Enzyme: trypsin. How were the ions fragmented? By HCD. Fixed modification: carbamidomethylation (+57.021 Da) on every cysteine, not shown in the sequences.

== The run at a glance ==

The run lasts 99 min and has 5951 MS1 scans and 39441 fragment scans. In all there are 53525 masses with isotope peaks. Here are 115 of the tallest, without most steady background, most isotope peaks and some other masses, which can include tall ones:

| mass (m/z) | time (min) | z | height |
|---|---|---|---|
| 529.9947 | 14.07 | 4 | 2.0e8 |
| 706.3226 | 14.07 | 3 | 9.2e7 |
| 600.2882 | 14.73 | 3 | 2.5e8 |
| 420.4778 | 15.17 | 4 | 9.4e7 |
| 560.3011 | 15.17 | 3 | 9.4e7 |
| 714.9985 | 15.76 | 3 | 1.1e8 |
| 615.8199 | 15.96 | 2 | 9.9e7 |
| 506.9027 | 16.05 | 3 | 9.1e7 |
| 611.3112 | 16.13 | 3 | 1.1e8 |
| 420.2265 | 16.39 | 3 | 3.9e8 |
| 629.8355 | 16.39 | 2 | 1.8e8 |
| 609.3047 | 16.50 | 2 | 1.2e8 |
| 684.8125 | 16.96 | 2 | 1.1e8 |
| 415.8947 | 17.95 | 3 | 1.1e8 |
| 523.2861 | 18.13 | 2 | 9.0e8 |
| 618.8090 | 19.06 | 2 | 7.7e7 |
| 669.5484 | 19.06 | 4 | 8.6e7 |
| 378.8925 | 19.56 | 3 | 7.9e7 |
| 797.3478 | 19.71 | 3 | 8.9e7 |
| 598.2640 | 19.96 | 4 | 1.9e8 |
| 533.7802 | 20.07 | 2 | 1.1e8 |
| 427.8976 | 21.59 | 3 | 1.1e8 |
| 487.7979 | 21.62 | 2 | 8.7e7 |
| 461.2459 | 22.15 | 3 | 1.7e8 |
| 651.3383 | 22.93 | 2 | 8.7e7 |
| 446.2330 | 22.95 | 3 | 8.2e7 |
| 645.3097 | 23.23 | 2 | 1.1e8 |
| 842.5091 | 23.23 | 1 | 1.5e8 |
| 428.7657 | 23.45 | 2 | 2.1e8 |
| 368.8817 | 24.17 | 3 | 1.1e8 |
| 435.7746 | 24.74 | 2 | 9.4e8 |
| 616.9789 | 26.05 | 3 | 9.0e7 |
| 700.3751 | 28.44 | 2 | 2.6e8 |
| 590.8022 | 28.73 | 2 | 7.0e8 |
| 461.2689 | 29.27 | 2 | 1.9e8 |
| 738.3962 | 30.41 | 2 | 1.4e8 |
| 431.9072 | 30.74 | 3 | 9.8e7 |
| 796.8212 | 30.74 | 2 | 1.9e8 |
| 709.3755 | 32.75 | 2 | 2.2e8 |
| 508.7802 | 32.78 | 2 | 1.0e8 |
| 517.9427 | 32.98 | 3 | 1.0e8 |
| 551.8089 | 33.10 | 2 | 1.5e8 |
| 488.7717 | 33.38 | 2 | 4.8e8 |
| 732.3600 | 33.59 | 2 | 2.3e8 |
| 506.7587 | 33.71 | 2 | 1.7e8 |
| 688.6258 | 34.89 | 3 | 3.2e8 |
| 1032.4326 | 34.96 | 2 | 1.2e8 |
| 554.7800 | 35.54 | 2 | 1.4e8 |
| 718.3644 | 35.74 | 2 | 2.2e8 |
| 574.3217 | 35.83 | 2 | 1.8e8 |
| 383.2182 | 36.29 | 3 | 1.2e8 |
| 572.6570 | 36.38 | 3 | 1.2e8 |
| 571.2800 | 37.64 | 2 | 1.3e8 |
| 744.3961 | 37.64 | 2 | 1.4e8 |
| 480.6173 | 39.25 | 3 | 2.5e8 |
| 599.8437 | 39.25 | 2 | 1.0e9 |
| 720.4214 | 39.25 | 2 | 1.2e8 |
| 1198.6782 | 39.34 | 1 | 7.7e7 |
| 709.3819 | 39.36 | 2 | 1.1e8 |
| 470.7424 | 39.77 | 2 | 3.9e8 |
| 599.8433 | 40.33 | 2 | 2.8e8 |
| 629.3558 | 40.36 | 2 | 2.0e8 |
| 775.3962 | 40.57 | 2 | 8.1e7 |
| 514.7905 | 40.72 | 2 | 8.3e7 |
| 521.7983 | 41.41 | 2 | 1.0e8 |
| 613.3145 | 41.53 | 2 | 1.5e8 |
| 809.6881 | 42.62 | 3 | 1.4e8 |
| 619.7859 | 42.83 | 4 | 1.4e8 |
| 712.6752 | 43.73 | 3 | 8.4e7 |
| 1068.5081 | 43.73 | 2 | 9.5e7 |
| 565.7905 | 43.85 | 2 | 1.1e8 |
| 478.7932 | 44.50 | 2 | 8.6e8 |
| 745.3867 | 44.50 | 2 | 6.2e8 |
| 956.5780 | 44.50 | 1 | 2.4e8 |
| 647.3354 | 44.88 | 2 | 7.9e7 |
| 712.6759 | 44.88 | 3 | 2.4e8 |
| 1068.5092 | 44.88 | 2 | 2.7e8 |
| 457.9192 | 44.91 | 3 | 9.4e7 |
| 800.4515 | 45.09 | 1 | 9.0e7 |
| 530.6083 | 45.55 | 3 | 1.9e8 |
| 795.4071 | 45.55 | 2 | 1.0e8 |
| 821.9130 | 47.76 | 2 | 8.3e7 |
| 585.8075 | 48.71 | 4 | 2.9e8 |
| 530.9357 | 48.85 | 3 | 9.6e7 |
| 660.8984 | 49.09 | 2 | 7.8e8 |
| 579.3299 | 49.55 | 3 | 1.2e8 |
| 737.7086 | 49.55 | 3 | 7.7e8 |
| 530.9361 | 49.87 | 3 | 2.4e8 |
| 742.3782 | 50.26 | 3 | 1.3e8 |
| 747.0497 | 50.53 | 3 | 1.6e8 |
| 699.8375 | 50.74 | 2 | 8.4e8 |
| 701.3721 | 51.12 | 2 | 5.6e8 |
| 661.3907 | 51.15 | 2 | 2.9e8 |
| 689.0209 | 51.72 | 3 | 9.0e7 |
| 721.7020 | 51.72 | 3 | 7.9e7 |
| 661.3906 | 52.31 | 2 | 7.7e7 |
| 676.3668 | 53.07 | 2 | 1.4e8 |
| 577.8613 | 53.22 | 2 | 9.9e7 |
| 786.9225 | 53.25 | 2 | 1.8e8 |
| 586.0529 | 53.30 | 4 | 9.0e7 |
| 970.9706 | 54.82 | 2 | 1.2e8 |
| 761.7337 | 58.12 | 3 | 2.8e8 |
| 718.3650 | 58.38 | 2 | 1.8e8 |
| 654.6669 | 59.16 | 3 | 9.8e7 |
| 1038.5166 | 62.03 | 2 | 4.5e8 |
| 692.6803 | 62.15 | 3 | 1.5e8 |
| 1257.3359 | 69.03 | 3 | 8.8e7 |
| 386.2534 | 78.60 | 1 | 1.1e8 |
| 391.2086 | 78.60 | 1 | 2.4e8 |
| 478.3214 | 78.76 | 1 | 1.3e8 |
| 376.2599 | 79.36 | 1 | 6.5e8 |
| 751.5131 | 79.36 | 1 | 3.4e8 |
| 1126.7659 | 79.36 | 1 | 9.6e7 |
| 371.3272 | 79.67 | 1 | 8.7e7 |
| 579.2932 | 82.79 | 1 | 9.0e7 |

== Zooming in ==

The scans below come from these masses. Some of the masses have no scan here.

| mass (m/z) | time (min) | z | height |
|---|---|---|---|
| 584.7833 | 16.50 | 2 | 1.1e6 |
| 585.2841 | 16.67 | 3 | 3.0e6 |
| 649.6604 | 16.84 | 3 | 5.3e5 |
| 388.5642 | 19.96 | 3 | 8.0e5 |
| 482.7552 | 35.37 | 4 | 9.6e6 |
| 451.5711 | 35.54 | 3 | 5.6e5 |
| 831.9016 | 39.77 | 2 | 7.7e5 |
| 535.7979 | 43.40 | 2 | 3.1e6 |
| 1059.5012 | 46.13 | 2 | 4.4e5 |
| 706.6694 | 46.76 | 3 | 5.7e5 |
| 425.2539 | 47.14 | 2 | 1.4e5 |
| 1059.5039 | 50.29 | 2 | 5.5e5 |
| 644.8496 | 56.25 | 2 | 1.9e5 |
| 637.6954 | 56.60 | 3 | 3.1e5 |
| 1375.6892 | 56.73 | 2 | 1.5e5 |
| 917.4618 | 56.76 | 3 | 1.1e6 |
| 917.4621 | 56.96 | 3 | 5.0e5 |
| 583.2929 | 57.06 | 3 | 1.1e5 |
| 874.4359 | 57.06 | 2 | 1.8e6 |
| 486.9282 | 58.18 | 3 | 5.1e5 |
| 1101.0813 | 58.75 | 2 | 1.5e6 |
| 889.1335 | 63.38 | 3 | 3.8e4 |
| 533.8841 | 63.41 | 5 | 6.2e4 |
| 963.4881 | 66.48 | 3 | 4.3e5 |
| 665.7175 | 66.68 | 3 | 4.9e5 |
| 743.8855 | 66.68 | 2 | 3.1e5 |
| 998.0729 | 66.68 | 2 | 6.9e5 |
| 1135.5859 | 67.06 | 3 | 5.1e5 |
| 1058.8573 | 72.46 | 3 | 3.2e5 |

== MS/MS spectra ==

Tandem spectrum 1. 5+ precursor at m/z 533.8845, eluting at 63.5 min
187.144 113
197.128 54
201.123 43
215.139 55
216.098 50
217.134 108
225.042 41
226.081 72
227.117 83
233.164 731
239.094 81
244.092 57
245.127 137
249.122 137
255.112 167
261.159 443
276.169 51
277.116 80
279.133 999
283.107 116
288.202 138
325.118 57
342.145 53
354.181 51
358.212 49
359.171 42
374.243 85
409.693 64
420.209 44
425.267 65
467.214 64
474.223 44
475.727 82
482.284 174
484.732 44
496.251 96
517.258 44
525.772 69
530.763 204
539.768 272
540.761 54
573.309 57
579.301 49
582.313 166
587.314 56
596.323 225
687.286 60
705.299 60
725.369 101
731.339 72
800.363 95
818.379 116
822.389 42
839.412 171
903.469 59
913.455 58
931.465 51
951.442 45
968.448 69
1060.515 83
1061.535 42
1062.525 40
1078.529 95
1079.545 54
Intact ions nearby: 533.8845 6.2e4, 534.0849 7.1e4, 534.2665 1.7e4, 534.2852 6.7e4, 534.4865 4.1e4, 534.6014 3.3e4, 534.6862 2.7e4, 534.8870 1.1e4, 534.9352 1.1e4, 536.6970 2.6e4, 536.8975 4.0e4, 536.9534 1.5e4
Suggested sequence: NPFLFKSNKFLTLFENENGHIR
Est. probability: 90%
Peaks accounted for:
  288.202 y2
  342.145 b3-NH3
  354.181 y6-H2O++
  358.212 internal PFL
  359.171 b3
  420.209 y7++
  425.267 y3
  475.727 y8-H2O++
  482.284 y4
  484.732 y8++
  573.309 y14+++
  579.301 y5-NH3
  596.323 y5
  725.369 y6
  822.389 y7-NH3
  839.412 y7
  931.465 b8-NH3
  968.448 y8

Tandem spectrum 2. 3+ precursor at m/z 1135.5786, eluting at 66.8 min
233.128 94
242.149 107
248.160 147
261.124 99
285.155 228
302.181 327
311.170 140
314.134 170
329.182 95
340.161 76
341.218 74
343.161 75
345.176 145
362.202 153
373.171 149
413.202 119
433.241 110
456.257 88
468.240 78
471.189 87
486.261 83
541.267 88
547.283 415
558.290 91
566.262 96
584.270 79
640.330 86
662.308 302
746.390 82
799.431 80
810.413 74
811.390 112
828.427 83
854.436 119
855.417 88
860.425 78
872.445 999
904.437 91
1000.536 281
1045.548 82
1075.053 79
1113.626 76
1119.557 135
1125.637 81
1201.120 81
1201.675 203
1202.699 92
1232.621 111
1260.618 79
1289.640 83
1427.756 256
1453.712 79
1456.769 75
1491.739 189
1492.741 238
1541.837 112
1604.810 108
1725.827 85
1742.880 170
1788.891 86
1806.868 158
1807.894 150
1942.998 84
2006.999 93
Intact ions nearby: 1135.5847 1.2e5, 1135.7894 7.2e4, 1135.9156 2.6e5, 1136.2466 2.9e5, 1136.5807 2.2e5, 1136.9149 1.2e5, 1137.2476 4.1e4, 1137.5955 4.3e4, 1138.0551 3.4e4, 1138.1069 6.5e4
Suggested sequence: VQGK[Carbamyl]GSDILGAVTETVSDIGSSM[Oxidation]IKPIDNANTK
Est. probability: 90%
Peaks accounted for:
  242.149 internal LGA
  248.160 y2
  261.124 internal M[Oxidation]I
  285.155 b3
  329.182 internal GAVT
  341.218 internal LGAV
  343.161 internal IDN
  345.176 y3-NH3
  362.202 y3
  373.171 internal GSDI
  433.241 y4
  456.257 b4
  547.283 y5
  662.308 y6
  810.413 b8-H2O
  811.390 b8-NH3
  828.427 b8
  854.436 y8-H2O
  855.417 y8-NH3
  860.425 y16++
  872.445 y8
  1000.536 y9
  1113.626 y10
  1232.621 y24++
  1491.739 y14
  1492.741 y14 M+1
  1604.810 y15
  1742.880 y17-CH4SO
  1788.891 y17-H2O
  1806.868 y17
  1942.998 y19-CH4SO
  2006.999 y19

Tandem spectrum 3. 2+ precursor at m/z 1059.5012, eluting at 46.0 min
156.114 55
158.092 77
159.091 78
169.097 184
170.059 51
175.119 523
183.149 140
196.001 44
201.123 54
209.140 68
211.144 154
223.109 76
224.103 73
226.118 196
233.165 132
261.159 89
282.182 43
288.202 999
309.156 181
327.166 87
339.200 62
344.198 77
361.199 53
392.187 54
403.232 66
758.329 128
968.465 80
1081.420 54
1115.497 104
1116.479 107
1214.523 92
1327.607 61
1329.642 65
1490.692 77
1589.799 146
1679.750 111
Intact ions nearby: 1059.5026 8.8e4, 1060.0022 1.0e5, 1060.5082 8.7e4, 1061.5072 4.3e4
Suggested sequence: IPAGTTSYLVNQDDEQ[Ammonia-loss]DLR
Est. probability: 65%
Peaks accounted for:
  158.092 y1-NH3
  169.097 internal PA
  175.119 y1
  183.149 a2
  211.144 b2
  226.118 internal PAG
  282.182 b3
  288.202 y2
  327.166 internal PAGT
  339.200 b4
  403.232 y3
  758.329 y6
  1214.523 y10
  1327.607 y11
  1490.692 y12

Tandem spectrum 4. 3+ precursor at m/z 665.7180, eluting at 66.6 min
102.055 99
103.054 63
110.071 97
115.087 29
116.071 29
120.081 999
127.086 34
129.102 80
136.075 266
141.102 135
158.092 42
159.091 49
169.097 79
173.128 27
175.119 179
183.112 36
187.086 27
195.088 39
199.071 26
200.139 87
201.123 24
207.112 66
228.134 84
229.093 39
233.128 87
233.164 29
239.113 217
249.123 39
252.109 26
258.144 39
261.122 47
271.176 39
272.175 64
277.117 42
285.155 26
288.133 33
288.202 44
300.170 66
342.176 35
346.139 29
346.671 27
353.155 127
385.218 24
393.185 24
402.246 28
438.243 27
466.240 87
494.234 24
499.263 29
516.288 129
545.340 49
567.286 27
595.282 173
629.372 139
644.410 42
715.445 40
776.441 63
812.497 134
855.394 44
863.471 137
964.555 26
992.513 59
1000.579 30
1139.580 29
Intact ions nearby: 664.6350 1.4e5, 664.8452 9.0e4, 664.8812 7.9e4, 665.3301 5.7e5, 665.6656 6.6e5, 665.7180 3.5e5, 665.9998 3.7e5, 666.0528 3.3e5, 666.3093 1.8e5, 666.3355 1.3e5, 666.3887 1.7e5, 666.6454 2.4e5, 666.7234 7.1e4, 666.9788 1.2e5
Suggested sequence: IWIGQNGLLSTPAVSAVIR
Est. probability: 90%
Peaks accounted for:
  158.092 y1-NH3
  159.091 Imm-W
  175.119 y1
  271.176 y2-NH3
  272.175 a2
  288.202 y2
  300.170 b2
  545.340 y5
  644.410 y6
  715.445 y7
  812.497 y8
  1000.579 y10
Probable co-eluting peptide: THNLEPYFESFINNLR (3+, m/z 665.33): b2 239.113, b3 353.155, y3 402.246, b4 466.240, y4 516.288, b5 595.282, y5 629.372, y6 776.441, b7 855.394, y7 863.471, y8 992.513, y9 1139.580

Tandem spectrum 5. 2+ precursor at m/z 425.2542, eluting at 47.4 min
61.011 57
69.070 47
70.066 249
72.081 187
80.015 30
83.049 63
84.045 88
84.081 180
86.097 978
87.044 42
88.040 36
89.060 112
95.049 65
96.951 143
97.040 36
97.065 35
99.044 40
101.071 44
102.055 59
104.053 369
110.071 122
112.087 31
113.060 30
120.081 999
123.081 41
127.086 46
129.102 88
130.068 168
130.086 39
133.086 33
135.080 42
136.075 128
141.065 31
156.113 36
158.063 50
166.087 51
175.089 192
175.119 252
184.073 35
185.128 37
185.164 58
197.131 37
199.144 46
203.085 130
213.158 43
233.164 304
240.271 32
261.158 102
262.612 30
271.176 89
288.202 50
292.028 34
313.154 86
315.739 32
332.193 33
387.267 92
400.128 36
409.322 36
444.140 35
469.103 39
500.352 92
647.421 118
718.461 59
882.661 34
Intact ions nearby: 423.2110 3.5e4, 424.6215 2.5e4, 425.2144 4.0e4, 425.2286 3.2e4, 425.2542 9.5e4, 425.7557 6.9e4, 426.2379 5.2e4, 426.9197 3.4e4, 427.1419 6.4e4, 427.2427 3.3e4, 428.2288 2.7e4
Suggested sequence: MAFLVIR
Est. probability: 99%
Peaks accounted for:
  72.081 Imm-V
  86.097 Imm-L/I
  104.053 Imm-M
  112.087 Imm-R-NH3
  120.081 Imm-F
  175.089 a2
  175.119 y1
  185.164 internal LV-CO
  203.085 b2
  213.158 internal LV
  233.164 internal FL-CO
  261.158 internal FL
  271.176 y2-NH3
  288.202 y2
  332.193 internal AFL
  387.267 y3
  500.352 y4
  647.421 y5
  718.461 y6

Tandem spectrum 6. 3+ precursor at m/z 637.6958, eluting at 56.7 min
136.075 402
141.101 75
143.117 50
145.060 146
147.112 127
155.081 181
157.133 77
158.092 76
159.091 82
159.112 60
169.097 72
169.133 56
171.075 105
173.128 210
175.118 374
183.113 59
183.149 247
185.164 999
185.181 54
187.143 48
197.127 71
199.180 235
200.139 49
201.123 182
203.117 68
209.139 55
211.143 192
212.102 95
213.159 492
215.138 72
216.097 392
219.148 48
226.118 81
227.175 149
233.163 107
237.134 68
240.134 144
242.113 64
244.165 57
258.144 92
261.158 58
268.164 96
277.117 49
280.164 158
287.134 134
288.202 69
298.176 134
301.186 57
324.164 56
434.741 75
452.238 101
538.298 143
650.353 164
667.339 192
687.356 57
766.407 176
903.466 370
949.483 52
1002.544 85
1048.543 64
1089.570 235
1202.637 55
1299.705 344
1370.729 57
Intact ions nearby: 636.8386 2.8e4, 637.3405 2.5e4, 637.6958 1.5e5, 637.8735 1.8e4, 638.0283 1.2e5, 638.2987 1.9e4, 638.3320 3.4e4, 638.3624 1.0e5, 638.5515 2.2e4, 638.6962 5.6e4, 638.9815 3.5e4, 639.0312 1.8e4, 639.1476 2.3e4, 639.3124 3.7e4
Suggested sequence: VILSGAAPLSVHVESYLR
Est. probability: 99%
Peaks accounted for:
  136.075 Imm-Y
  141.101 internal AP-CO
  145.060 internal SG
  158.092 y1-NH3
  169.097 internal AP
  173.128 internal LS-CO
  175.118 y1
  183.113 internal LS-H2O
  183.149 internal PL-CO
  185.164 a2
  199.180 internal IL-CO
  201.123 internal LS
  209.139 internal VH-CO
  211.143 internal PL
  213.159 b2
  216.097 internal SGA
  227.175 internal IL
  237.134 internal VH
  240.134 internal AAP
  258.144 internal LSG
  280.164 internal PLS-H2O
  287.134 internal SGAA
  288.202 y2
  298.176 internal PLS
  324.164 internal SVH
  452.238 y7++
  538.298 y4
  650.353 y11++
  667.339 y5
  766.407 y6
  903.466 y7
  1002.544 y8
  1089.570 y9
  1202.637 y10
  1299.705 y11
  1370.729 y12

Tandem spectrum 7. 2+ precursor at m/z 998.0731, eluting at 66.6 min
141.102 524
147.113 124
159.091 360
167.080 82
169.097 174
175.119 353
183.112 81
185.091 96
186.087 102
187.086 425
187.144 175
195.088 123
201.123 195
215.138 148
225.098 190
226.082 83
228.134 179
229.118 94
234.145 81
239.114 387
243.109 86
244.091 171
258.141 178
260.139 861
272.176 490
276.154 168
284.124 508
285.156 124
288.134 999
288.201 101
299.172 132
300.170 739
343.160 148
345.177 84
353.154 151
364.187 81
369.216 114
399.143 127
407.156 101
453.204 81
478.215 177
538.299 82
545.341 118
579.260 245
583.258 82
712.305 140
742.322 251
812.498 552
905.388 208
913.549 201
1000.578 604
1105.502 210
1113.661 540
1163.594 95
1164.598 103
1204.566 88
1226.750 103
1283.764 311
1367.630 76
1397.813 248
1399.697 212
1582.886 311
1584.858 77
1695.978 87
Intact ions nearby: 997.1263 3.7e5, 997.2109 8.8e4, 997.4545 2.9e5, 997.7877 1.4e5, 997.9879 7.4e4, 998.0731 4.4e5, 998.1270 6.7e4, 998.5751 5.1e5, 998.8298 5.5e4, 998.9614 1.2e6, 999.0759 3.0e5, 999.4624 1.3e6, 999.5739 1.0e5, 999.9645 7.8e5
Same neutral mass as scan 4, in a different charge state and at about the same time. Recurring here: that scan's b2, y1, y2, y5, y8 and y10.
Suggested sequence: IWIGQNGLLSTPAVSAVIR
Est. probability: 99%
Peaks accounted for:
  159.091 Imm-W
  175.119 y1
  272.176 a2
  285.156 internal NGL
  288.201 y2
  299.172 internal IGQ
  300.170 b2
  369.216 internal TPAV
  545.341 y5
  812.498 y8
  913.549 y9
  1000.578 y10
  1113.661 y11
  1226.750 y12
  1283.764 y13
  1397.813 y14
  1582.886 y16
  1695.978 y17
Probable co-eluting peptide: TWVQDYVSLYYTSDEK (2+, m/z 998.96): y1 147.113, y2 276.154, b2 288.134, y4 478.215, y5 579.260, y6 742.322, y7 905.388, y9 1105.502, y10 1204.566, y11 1367.630

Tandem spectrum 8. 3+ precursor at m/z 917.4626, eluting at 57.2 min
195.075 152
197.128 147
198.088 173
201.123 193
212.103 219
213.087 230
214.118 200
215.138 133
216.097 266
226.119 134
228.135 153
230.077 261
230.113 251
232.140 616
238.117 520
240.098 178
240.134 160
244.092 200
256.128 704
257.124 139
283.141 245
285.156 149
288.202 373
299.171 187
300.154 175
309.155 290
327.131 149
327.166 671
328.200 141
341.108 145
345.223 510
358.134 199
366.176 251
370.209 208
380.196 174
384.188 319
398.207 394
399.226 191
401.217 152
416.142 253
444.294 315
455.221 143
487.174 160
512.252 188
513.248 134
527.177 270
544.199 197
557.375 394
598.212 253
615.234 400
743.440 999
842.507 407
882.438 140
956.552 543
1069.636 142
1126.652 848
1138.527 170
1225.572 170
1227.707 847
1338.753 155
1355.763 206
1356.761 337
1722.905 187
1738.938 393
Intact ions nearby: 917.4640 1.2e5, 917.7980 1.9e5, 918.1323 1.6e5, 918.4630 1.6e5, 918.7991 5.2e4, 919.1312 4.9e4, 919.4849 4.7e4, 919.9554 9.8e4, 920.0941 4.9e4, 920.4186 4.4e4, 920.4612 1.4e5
Suggested sequence: ADNDQAPSAAAPASQQTGLNVGELVIGR
Est. probability: 99%
Peaks accounted for:
  198.088 internal SQ-H2O
  212.103 internal QT-H2O
  214.118 internal NV
  216.097 internal SQ
  228.135 internal LN
  230.077 internal DN
  230.113 internal QT
  232.140 y2
  238.117 internal APS-H2O
  240.134 internal AAP
  244.092 internal DQ
  256.128 internal APS
  257.124 internal QQ
  285.156 internal GLN
  300.154 internal GEL
  327.166 internal APSA
  328.200 y3-NH3
  345.223 y3
  358.134 internal NDQ
  384.188 internal QAPS
  399.226 internal VGEL
  416.142 b4
  444.294 y4
  527.177 b5-NH3
  544.199 b5
  557.375 y5
  598.212 b6-NH3
  615.234 b6
  743.440 y7
  842.507 y8
  956.552 y9
  1069.636 y10
  1126.652 y11
  1227.707 y12
  1355.763 y13
  1356.761 y13 M+1
  1738.938 y17

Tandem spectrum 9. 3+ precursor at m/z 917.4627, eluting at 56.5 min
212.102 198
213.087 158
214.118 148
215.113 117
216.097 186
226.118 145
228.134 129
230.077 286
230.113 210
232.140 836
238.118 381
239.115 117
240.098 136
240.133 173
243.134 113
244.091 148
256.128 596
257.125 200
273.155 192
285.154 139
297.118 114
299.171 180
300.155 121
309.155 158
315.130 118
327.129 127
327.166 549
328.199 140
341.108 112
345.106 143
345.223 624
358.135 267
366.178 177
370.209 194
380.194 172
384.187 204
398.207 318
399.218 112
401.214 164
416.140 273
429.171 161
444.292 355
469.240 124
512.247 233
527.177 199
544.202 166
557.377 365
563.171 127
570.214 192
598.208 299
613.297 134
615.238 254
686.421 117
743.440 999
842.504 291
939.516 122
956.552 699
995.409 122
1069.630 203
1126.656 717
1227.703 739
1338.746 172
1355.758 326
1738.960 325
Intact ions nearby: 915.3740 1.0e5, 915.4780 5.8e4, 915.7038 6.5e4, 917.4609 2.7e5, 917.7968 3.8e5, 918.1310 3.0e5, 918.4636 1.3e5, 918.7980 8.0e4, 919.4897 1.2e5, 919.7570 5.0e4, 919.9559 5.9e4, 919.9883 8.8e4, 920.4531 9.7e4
Same precursor as scan 8. Shared peaks include scan 8's y7, y8, y9, y10, y11, y12, y13 and y17.
Suggested sequence: ADNDQAPSAAAPASQQTGLNVGELVIGR
Est. probability: 99%
Peaks accounted for:
  212.102 internal QT-H2O
  214.118 internal NV
  215.113 y2-NH3
  216.097 internal SQ
  228.134 internal LN
  230.077 internal DN
  230.113 internal QT
  232.140 y2
  238.118 internal APS-H2O
  240.133 internal AAP
  243.134 internal EL
  244.091 internal DQ
  256.128 internal APS
  257.125 internal QQ
  285.154 internal GLN
  300.155 internal GEL
  315.130 internal DQA
  327.166 internal APSA
  328.199 y3-NH3
  345.106 internal DND
  345.223 y3
  358.135 internal NDQ
  384.187 internal QAPS
  416.140 b4
  429.171 internal NDQA
  444.292 y4
  512.247 internal PASQQ
  527.177 b5-NH3
  544.202 b5
  557.377 y5
  598.208 b6-NH3
  613.297 internal PASQQT
  615.238 b6
  686.421 y6
  743.440 y7
  842.504 y8
  939.516 y9-NH3
  956.552 y9
  995.409 b11-NH3
  1069.630 y10
  1126.656 y11
  1227.703 y12
  1338.746 y13-NH3
  1355.758 y13
  1738.960 y17

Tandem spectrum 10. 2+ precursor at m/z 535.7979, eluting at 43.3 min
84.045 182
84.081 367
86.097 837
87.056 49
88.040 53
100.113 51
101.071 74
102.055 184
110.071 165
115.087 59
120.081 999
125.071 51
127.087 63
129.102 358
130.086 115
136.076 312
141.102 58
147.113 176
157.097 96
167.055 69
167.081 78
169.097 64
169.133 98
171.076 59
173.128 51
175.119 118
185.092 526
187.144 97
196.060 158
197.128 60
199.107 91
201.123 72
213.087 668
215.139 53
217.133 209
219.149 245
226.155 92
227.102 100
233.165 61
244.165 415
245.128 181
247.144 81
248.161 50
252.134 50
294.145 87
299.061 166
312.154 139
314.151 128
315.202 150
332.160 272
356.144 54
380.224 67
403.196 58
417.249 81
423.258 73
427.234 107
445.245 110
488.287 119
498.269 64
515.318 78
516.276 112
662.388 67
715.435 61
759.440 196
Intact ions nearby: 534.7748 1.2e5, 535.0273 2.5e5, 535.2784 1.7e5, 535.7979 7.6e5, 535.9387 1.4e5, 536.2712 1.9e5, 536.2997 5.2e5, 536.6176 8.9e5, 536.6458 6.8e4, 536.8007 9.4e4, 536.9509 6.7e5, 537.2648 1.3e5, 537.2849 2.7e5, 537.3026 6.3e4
Suggested sequence: DPVPFSLAPK
Est. probability: 99%
Peaks accounted for:
  84.081 Imm-K-NH3
  86.097 Imm-L/I
  88.040 a1
  120.081 Imm-F
  129.102 y1-H2O
  130.086 y1-NH3
  141.102 internal AP-CO
  147.113 y1
  169.097 internal AP
  169.133 internal PV-CO
  173.128 internal SL-CO
  185.092 a2
  197.128 internal PV
  201.123 internal SL
  213.087 b2
  217.133 internal PF-CO
  226.155 y2-H2O
  244.165 y2
  245.128 internal PF
  294.145 b3-H2O
  312.154 b3
  314.151 internal PFS-H2O
  315.202 y3
  332.160 internal PFS
  380.224 y7++
  445.245 internal PFSL
  515.318 y5
  662.388 y6
  759.440 y7

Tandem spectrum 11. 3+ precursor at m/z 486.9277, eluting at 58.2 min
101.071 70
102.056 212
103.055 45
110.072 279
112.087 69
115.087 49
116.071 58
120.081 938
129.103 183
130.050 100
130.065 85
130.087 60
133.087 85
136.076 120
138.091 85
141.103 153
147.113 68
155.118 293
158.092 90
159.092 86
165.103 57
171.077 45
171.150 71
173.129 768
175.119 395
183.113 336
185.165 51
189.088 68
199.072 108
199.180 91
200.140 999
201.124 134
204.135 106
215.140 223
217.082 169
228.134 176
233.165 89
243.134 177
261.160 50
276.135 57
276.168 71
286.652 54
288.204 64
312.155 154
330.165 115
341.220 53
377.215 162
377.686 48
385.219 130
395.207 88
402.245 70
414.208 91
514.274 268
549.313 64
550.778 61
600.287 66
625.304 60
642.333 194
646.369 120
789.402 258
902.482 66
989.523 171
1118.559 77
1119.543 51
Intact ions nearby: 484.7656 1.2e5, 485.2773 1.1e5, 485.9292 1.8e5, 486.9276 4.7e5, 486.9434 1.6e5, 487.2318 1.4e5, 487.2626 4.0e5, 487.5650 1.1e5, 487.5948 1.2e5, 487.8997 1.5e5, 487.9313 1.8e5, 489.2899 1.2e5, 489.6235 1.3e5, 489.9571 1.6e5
Suggested sequence: NLIESLFQHTTR
Est. probability: 99%
Peaks accounted for:
  101.071 Imm-Q
  102.056 Imm-E
  110.072 Imm-H
  112.087 Imm-R-NH3
  120.081 Imm-F
  158.092 y1-NH3
  173.129 internal SL-CO
  175.119 y1
  183.113 internal SL-H2O
  189.088 internal ES-CO
  199.072 internal ES-H2O
  200.140 a2
  201.124 internal SL
  215.140 internal IE-CO
  217.082 internal ES
  228.134 b2
  233.165 internal LF-CO
  243.134 internal IE
  261.160 internal LF
  276.135 internal FQ
  276.168 y2
  312.155 internal IES-H2O
  330.165 internal IES
  341.220 b3
  377.215 y3
  395.207 y6++
  514.274 y4
  550.778 y9-H2O++
  625.304 y5-NH3
  642.333 y5
  789.402 y6
  902.482 y7
  989.523 y8
  1118.559 y9

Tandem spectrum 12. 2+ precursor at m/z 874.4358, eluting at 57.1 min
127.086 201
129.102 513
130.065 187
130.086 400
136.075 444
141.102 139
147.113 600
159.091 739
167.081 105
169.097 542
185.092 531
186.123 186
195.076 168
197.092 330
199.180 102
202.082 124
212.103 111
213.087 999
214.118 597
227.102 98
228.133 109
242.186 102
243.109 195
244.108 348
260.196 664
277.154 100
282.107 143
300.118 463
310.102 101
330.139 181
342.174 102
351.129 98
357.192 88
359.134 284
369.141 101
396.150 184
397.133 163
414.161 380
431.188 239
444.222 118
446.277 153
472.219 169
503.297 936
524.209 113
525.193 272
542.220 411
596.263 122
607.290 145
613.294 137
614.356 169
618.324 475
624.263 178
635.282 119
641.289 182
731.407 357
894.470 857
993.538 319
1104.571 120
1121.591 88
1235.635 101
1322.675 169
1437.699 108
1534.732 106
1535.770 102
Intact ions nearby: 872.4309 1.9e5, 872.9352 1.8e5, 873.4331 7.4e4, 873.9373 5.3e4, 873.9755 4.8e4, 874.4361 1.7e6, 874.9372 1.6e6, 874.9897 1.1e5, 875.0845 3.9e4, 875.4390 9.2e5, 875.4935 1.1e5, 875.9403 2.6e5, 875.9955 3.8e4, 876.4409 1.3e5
Suggested sequence: VNPDSNQVYLDGWLK
Est. probability: 99%
Peaks accounted for:
  129.102 y1-H2O
  130.086 y1-NH3
  136.075 Imm-Y
  147.113 y1
  159.091 Imm-W
  185.092 internal PD-CO
  186.123 a2
  197.092 b2-NH3
  202.082 internal SN
  212.103 internal NP
  213.087 internal PD
  214.118 b2
  228.133 internal QV
  242.186 y2-H2O
  243.109 internal NQ
  244.108 internal GW
  260.196 y2
  277.154 internal YL
  282.107 internal PDS-H2O
  300.118 internal PDS
  330.139 internal SNQ
  342.174 internal NQV
  357.192 internal GWL
  359.134 internal DGW
  414.161 internal NPDS
  446.277 y3
  472.219 internal LDGW
  503.297 y4
  542.220 internal PDSNQ
  618.324 y5
  641.289 internal PDSNQV
  731.407 y6
  894.470 y7
  993.538 y8
  1104.571 y9-NH3
  1121.591 y9
  1235.635 y10
  1322.675 y11
  1437.699 y12

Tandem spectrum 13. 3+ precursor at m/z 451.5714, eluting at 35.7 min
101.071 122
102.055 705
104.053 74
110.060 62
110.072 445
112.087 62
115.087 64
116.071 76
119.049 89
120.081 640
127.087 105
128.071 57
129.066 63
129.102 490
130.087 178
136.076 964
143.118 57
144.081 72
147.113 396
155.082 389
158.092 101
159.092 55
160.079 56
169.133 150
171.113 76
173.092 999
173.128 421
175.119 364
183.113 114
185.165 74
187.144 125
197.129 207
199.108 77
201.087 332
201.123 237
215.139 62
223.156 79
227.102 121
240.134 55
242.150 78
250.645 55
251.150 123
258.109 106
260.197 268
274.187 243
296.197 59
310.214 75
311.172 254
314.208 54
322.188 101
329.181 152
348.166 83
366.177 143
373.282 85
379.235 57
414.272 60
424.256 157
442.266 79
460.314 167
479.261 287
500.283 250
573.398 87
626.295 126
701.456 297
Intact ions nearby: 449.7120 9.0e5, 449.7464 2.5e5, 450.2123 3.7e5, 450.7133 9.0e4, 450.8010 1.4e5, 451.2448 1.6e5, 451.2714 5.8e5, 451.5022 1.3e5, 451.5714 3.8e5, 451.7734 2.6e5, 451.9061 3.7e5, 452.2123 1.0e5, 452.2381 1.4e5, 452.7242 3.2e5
Suggested sequence: HLDLM[Oxidation]INPEVR
Est. probability: 50%
Other contenders: HLDLM[Oxidation]LNPEVR, 50%
Fragments explained for the first candidate:
  102.055 Imm-E
  104.053 Imm-M
  110.072 Imm-H
  112.087 Imm-R-NH3
  158.092 y1-NH3
  175.119 y1
  223.156 a2
  240.134 b4++
  250.645 y4++
  251.150 b2
  274.187 y2
  348.166 b3-H2O
  366.177 b3
  479.261 b4
  500.283 y4
  626.295 b5

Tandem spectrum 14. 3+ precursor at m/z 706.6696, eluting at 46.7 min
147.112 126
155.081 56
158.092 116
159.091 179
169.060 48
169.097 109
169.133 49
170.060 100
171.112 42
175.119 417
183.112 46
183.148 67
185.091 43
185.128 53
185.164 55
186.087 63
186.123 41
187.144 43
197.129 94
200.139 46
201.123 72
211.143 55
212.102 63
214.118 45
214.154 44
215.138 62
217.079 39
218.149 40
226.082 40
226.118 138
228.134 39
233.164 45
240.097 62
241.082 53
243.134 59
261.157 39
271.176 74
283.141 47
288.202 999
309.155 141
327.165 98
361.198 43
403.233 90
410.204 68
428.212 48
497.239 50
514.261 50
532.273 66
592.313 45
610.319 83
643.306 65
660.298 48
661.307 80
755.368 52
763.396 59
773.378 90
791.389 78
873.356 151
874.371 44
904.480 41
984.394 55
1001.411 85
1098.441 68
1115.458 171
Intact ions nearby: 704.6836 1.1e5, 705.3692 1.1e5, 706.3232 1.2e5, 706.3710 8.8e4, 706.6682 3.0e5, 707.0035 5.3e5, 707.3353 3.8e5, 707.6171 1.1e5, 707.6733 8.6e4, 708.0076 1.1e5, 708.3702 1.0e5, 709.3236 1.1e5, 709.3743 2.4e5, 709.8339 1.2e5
Suggested sequence: IPAGTTSYLVNQDDEQ[Ammonia-loss]DLR
Est. probability: 75%
Peaks accounted for:
  158.092 y1-NH3
  169.097 internal PA
  175.119 y1
  183.148 a2
  186.123 internal VN-CO
  211.143 b2
  214.118 internal VN
  226.118 internal PAG
  241.082 internal EQ[Ammonia-loss]
  271.176 y2-NH3
  288.202 y2
  327.165 internal PAGT
  403.233 y3
  428.212 internal PAGTT
  497.239 y4-NH3
  514.261 y4
  610.319 b7-H2O
  643.306 y5
  763.396 a8
  773.378 b8-H2O
  791.389 b8
  873.356 y7
  904.480 b9
  984.394 y8-NH3
  1001.411 y8
  1098.441 y9-NH3
  1115.458 y9

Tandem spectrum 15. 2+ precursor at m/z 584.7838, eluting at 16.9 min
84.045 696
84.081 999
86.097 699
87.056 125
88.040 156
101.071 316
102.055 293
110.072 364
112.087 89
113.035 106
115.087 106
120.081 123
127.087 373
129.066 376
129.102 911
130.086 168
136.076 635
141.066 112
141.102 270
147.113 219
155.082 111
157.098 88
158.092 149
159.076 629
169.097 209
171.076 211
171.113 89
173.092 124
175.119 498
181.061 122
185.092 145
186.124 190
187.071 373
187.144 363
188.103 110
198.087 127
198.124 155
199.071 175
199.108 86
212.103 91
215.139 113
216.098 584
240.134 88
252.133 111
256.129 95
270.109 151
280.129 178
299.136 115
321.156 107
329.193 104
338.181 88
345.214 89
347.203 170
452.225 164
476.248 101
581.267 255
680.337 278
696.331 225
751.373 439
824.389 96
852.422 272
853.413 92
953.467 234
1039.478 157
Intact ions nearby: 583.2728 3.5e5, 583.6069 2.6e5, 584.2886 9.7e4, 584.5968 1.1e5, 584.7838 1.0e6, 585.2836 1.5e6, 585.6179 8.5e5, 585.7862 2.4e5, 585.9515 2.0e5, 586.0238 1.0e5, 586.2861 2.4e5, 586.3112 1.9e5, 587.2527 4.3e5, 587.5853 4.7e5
Suggested sequence: TNTTAVENYR
Est. probability: 99%
Peaks accounted for:
  84.045 Imm-E-H2O
  87.056 Imm-N
  102.055 Imm-E
  112.087 Imm-R-NH3
  136.076 Imm-Y
  158.092 y1-NH3
  175.119 y1
  188.103 a2
  198.087 b2-H2O
  199.071 b2-NH3
  216.098 b2
  299.136 b3-H2O
  321.156 y2-NH3
  338.181 y2
  452.225 y3
  581.267 y4
  680.337 y5
  751.373 y6
  852.422 y7
  953.467 y8

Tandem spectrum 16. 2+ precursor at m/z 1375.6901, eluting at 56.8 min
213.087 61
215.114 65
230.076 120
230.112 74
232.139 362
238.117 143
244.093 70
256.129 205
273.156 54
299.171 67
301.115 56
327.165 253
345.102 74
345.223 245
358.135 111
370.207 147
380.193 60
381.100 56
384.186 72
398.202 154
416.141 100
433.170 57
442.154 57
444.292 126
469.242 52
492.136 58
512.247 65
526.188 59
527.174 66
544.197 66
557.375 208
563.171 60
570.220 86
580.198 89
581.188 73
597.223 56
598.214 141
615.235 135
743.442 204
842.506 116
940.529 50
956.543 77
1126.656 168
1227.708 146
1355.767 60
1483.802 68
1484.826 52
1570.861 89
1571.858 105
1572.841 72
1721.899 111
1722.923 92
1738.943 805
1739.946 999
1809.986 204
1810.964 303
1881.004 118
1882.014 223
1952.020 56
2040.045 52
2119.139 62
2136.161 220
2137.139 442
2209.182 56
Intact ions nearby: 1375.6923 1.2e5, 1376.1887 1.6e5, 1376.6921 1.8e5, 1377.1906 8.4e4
The same neutral mass as scan 8, in a different charge state and at about the same time. Shared peaks include that scan's y5, y7, y8, y9, y11, y12, y13 and y17.
Suggested sequence: ADNDQAPSAAAPASQQTGLNVGELVIGR
Est. probability: 99%
Peaks accounted for:
  215.114 y2-NH3
  230.076 internal DN
  230.112 internal QT
  232.139 y2
  238.117 internal APS-H2O
  244.093 internal DQ
  256.129 internal APS
  301.115 b3
  327.165 internal APSA
  345.102 internal DND
  345.223 y3
  358.135 internal NDQ
  384.186 internal QAPS
  398.202 internal PSAAA
  416.141 b4
  444.292 y4
  512.247 internal PASQQ
  526.188 b5-H2O
  527.174 b5-NH3
  544.197 b5
  557.375 y5
  597.223 b6-H2O
  598.214 b6-NH3
  615.235 b6
  743.442 y7
  842.506 y8
  956.543 y9
  1126.656 y11
  1227.708 y12
  1355.767 y13
  1483.802 y14
  1570.861 y15
  1571.858 y15 M+1
  1721.899 y17-NH3
  1738.943 y17
  1739.946 y17 M+1
  1809.986 y18
  1881.004 y19
  1882.014 y19 M+1
  1952.020 y20
  2119.139 y22-NH3
  2136.161 y22

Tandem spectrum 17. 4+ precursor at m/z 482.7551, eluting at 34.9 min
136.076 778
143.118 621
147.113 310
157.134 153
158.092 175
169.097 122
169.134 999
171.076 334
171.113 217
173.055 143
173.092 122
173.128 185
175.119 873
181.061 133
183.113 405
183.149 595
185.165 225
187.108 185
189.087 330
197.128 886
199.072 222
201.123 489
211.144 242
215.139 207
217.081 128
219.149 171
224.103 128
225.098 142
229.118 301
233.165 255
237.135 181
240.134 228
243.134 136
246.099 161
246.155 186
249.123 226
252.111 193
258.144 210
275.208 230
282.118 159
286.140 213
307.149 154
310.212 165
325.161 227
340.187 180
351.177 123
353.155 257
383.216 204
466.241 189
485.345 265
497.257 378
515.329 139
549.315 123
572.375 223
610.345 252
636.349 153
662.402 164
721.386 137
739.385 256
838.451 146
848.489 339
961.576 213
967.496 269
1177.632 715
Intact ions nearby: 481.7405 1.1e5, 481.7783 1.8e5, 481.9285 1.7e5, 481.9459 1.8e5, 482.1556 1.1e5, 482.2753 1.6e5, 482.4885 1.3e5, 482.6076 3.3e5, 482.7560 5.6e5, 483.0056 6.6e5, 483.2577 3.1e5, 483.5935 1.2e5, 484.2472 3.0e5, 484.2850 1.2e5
Suggested sequence: LDGLAGSHPIEVEINHAR
Est. probability: 99%
Peaks accounted for:
  158.092 y1-NH3
  175.119 y1
  201.123 a2
  229.118 b2
  246.155 y2
  258.144 a3
  282.118 internal GSH
  286.140 b3
  340.187 internal PIE
  353.155 internal AGSH
  383.216 y3
  497.257 y4
  610.345 y5
  739.385 y6
  838.451 y7
  967.496 y8
  1177.632 y10

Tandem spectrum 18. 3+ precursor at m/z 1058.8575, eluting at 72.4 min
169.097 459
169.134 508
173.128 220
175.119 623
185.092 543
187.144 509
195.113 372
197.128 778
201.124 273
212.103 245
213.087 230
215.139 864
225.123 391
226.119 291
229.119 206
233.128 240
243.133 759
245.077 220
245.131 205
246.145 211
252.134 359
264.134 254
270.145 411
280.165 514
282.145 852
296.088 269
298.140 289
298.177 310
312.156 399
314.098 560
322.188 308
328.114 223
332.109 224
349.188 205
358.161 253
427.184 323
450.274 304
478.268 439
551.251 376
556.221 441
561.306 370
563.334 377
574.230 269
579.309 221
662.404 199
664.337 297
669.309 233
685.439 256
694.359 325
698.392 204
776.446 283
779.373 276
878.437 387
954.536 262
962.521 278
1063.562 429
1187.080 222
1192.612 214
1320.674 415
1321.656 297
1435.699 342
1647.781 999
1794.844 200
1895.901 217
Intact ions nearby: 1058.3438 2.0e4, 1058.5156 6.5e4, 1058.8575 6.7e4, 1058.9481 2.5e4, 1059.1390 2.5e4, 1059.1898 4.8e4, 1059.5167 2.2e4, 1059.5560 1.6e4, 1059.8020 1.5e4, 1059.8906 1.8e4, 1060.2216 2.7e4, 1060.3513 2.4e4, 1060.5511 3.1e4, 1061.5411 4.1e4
Suggested sequence: DLEDVIITPSPVTFPDDQETWNVQLFR
Est. probability: 99%
Peaks accounted for:
  175.119 y1
  201.124 a2
  229.119 b2
  264.134 internal PSP-H2O
  280.165 internal PVT-H2O
  282.145 internal PSP
  298.177 internal PVT
  322.188 y2
  328.114 internal PDD
  358.161 b3
  563.334 y4
  662.404 y5
  776.446 y6
  962.521 y7
  1063.562 y8
  1192.612 y9
  1320.674 y10
  1435.699 y11
  1647.781 y13
  1794.844 y14
  1895.901 y15

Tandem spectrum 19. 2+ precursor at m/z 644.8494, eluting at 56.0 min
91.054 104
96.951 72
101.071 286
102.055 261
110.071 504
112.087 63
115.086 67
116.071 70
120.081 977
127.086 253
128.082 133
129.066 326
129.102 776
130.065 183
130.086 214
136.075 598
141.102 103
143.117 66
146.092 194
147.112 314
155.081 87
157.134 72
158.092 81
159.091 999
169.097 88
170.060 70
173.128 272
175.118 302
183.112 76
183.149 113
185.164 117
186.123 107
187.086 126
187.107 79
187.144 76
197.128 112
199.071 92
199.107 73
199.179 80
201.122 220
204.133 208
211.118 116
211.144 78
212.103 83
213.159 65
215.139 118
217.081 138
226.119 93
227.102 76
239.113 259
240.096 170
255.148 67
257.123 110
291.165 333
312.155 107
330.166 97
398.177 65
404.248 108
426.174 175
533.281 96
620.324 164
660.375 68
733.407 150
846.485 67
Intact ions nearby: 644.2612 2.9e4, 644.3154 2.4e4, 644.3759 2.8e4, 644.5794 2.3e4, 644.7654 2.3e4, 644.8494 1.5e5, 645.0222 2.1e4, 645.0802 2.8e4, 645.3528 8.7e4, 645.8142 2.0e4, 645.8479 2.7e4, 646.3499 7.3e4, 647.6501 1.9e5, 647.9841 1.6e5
Suggested sequence: QQWLLSELSGK
Est. probability: 99%
Peaks accounted for:
  101.071 a1
  102.055 Imm-E
  129.102 y1-H2O
  130.086 y1-NH3
  147.112 y1
  159.091 Imm-W
  186.123 y2-H2O
  187.107 y2-NH3
  204.133 y2
  239.113 b2-H2O
  240.096 b2-NH3
  257.123 b2
  291.165 y3
  312.155 internal LSE-H2O
  330.166 internal LSE
  404.248 y4
  426.174 b3-NH3
  620.324 y6
  733.407 y7
  846.485 y8

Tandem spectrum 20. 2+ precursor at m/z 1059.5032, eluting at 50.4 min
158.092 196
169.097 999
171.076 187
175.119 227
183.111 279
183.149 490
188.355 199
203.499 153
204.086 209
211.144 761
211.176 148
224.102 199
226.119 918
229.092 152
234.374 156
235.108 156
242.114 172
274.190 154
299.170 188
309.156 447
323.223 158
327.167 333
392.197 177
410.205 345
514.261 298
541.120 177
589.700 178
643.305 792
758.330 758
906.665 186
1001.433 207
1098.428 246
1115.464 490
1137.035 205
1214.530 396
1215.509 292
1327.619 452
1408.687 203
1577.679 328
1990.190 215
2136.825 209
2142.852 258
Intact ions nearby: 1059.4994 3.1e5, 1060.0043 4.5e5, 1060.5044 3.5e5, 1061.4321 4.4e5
Suggested sequence: IPAGTTSYLVNQDDEQ[Ammonia-loss]DLR
Est. probability: 70%
Peaks accounted for:
  158.092 y1-NH3
  169.097 internal PA
  175.119 y1
  183.149 a2
  211.144 b2
  226.119 internal PAG
  327.167 internal PAGT
  514.261 y4
  643.305 y5
  758.330 y6
  1098.428 y9-NH3
  1115.464 y9
  1214.530 y10
  1327.619 y11

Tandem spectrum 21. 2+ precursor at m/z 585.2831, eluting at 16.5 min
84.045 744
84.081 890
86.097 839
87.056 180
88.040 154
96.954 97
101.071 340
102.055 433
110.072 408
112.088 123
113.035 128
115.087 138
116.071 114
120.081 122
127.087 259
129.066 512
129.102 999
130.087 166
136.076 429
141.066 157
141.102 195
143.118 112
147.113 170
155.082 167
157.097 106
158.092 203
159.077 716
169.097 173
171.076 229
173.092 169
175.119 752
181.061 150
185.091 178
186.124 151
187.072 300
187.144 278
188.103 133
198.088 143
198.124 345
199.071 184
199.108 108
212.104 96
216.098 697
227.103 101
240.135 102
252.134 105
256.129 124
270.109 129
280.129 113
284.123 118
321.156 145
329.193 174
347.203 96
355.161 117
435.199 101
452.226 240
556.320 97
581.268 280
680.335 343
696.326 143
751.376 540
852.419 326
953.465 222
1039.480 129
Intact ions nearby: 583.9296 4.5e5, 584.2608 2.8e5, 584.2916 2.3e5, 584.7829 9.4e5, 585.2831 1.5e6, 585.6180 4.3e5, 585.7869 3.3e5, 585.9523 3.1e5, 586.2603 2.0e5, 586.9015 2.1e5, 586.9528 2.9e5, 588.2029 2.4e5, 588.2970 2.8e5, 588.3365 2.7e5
Suggested sequence: TNTTAVENYR as its M+1 isotope
Est. probability: 99%
Peaks accounted for:
  84.045 Imm-E-H2O
  87.056 Imm-N
  102.055 Imm-E
  112.088 Imm-R-NH3
  136.076 Imm-Y
  158.092 y1-NH3
  175.119 y1
  188.103 a2
  198.088 b2-H2O
  199.071 b2-NH3
  216.098 b2
  321.156 y2-NH3
  435.199 y3-NH3
  452.226 y3
  581.268 y4
  680.335 y5
  751.376 y6
  852.419 y7
  953.465 y8

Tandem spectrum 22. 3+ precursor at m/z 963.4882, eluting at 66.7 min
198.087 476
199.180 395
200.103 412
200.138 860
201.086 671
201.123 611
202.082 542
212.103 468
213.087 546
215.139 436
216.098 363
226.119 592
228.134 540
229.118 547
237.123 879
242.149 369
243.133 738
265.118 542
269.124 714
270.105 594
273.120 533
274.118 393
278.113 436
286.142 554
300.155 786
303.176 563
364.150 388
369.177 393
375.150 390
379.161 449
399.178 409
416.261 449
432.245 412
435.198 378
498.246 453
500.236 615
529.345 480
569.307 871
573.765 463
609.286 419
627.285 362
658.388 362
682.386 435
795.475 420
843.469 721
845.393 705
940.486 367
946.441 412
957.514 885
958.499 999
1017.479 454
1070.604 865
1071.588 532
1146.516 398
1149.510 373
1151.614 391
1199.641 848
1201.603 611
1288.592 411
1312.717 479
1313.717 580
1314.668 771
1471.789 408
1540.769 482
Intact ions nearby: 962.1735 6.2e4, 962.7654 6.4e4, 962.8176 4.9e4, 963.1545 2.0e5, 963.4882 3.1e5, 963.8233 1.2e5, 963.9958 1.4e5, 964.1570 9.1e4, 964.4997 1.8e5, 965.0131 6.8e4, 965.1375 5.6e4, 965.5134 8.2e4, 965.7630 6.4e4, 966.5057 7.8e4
Suggested sequence: GFGHVEFATAEAAQSALELNGQELLQR as its M+2 isotope
Est. probability: 99%
Peaks accounted for:
  303.176 y2
  399.178 b4
  416.261 y3
  498.246 b5
  500.236 b10-H2O++
  529.345 y4
  573.765 b11++
  609.286 b12++
  627.285 b6
  658.388 y5
  843.469 y7
  845.393 b8
  940.486 y8-NH3
  946.441 b9
  957.514 y8
  1017.479 b10
  1070.604 y9
  1146.516 b11
  1199.641 y10
  1288.592 b13
  1312.717 y11
  1313.717 y11 M+1

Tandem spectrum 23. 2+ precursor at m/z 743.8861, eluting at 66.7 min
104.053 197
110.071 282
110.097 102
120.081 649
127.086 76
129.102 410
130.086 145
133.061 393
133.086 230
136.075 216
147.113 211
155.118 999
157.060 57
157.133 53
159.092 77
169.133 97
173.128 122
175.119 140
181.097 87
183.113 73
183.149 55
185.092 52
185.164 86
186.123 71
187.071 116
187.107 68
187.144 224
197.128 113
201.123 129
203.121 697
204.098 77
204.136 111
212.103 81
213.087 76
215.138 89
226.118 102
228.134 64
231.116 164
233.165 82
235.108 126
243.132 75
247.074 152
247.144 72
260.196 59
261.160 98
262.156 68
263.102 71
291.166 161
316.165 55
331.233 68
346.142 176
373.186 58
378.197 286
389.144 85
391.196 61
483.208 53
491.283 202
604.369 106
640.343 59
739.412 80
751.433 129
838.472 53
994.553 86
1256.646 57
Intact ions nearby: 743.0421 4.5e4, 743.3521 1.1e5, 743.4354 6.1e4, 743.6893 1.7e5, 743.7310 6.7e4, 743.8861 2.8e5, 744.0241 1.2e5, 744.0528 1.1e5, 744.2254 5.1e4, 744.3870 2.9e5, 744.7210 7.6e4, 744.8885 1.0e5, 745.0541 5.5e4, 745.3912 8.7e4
Suggested sequence: VMDFGSVFLLSSGK
Est. probability: 99%
Peaks accounted for:
  104.053 Imm-M
  120.081 Imm-F
  129.102 y1-H2O
  130.086 y1-NH3
  147.113 y1
  186.123 y2-H2O
  187.107 y2-NH3
  203.121 a2
  204.136 y2
  231.116 b2
  291.166 y3
  346.142 b3
  378.197 y4
  391.196 internal FGSV
  491.283 y5
  604.369 y6
  751.433 y7
  994.553 y10
  1256.646 y12

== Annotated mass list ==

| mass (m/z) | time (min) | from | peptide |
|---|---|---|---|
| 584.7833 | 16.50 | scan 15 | TNTTAVENYR |
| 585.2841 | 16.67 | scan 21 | TNTTAVENYR as its M+1 isotope |
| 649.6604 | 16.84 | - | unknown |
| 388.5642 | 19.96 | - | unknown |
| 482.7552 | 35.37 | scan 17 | LDGLAGSHPIEVEINHAR |
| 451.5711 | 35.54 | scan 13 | HLDLM[Oxidation]INPEVR (I or L uncertain) |
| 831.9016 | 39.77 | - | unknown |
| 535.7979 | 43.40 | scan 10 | DPVPFSLAPK |
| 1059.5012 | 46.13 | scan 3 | IPAGTTSYLVNQDDEQ[Ammonia-loss]DLR (uncertain) |
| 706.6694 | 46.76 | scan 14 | IPAGTTSYLVNQDDEQ[Ammonia-loss]DLR (uncertain) |
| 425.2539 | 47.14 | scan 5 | MAFLVIR |
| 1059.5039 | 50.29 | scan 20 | IPAGTTSYLVNQDDEQ[Ammonia-loss]DLR (uncertain) |
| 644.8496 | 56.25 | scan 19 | QQWLLSELSGK |
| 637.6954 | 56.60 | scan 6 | VILSGAAPLSVHVESYLR |
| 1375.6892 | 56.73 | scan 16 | ADNDQAPSAAAPASQQTGLNVGELVIGR |
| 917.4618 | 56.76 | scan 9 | ADNDQAPSAAAPASQQTGLNVGELVIGR |
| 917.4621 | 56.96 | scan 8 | ADNDQAPSAAAPASQQTGLNVGELVIGR |
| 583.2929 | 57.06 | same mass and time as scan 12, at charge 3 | VNPDSNQVYLDGWLK |
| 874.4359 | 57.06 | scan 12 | VNPDSNQVYLDGWLK |
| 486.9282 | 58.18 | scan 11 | NLIESLFQHTTR |
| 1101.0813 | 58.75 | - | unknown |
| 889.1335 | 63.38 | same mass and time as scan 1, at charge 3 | NPFLFKSNKFLTLFENENGHIR |
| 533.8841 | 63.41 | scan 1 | NPFLFKSNKFLTLFENENGHIR |
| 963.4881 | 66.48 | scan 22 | GFGHVEFATAEAAQSALELNGQELLQR as its M+2 isotope |
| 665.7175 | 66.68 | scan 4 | IWIGQNGLLSTPAVSAVIR |
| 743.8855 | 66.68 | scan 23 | VMDFGSVFLLSSGK |
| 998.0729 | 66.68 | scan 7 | IWIGQNGLLSTPAVSAVIR |
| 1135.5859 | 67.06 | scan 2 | VQGK[Carbamyl]GSDILGAVTETVSDIGSSM[Oxidation]IKPIDNANTK |
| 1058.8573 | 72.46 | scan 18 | DLEDVIITPSPVTFPDDQETWNVQLFR |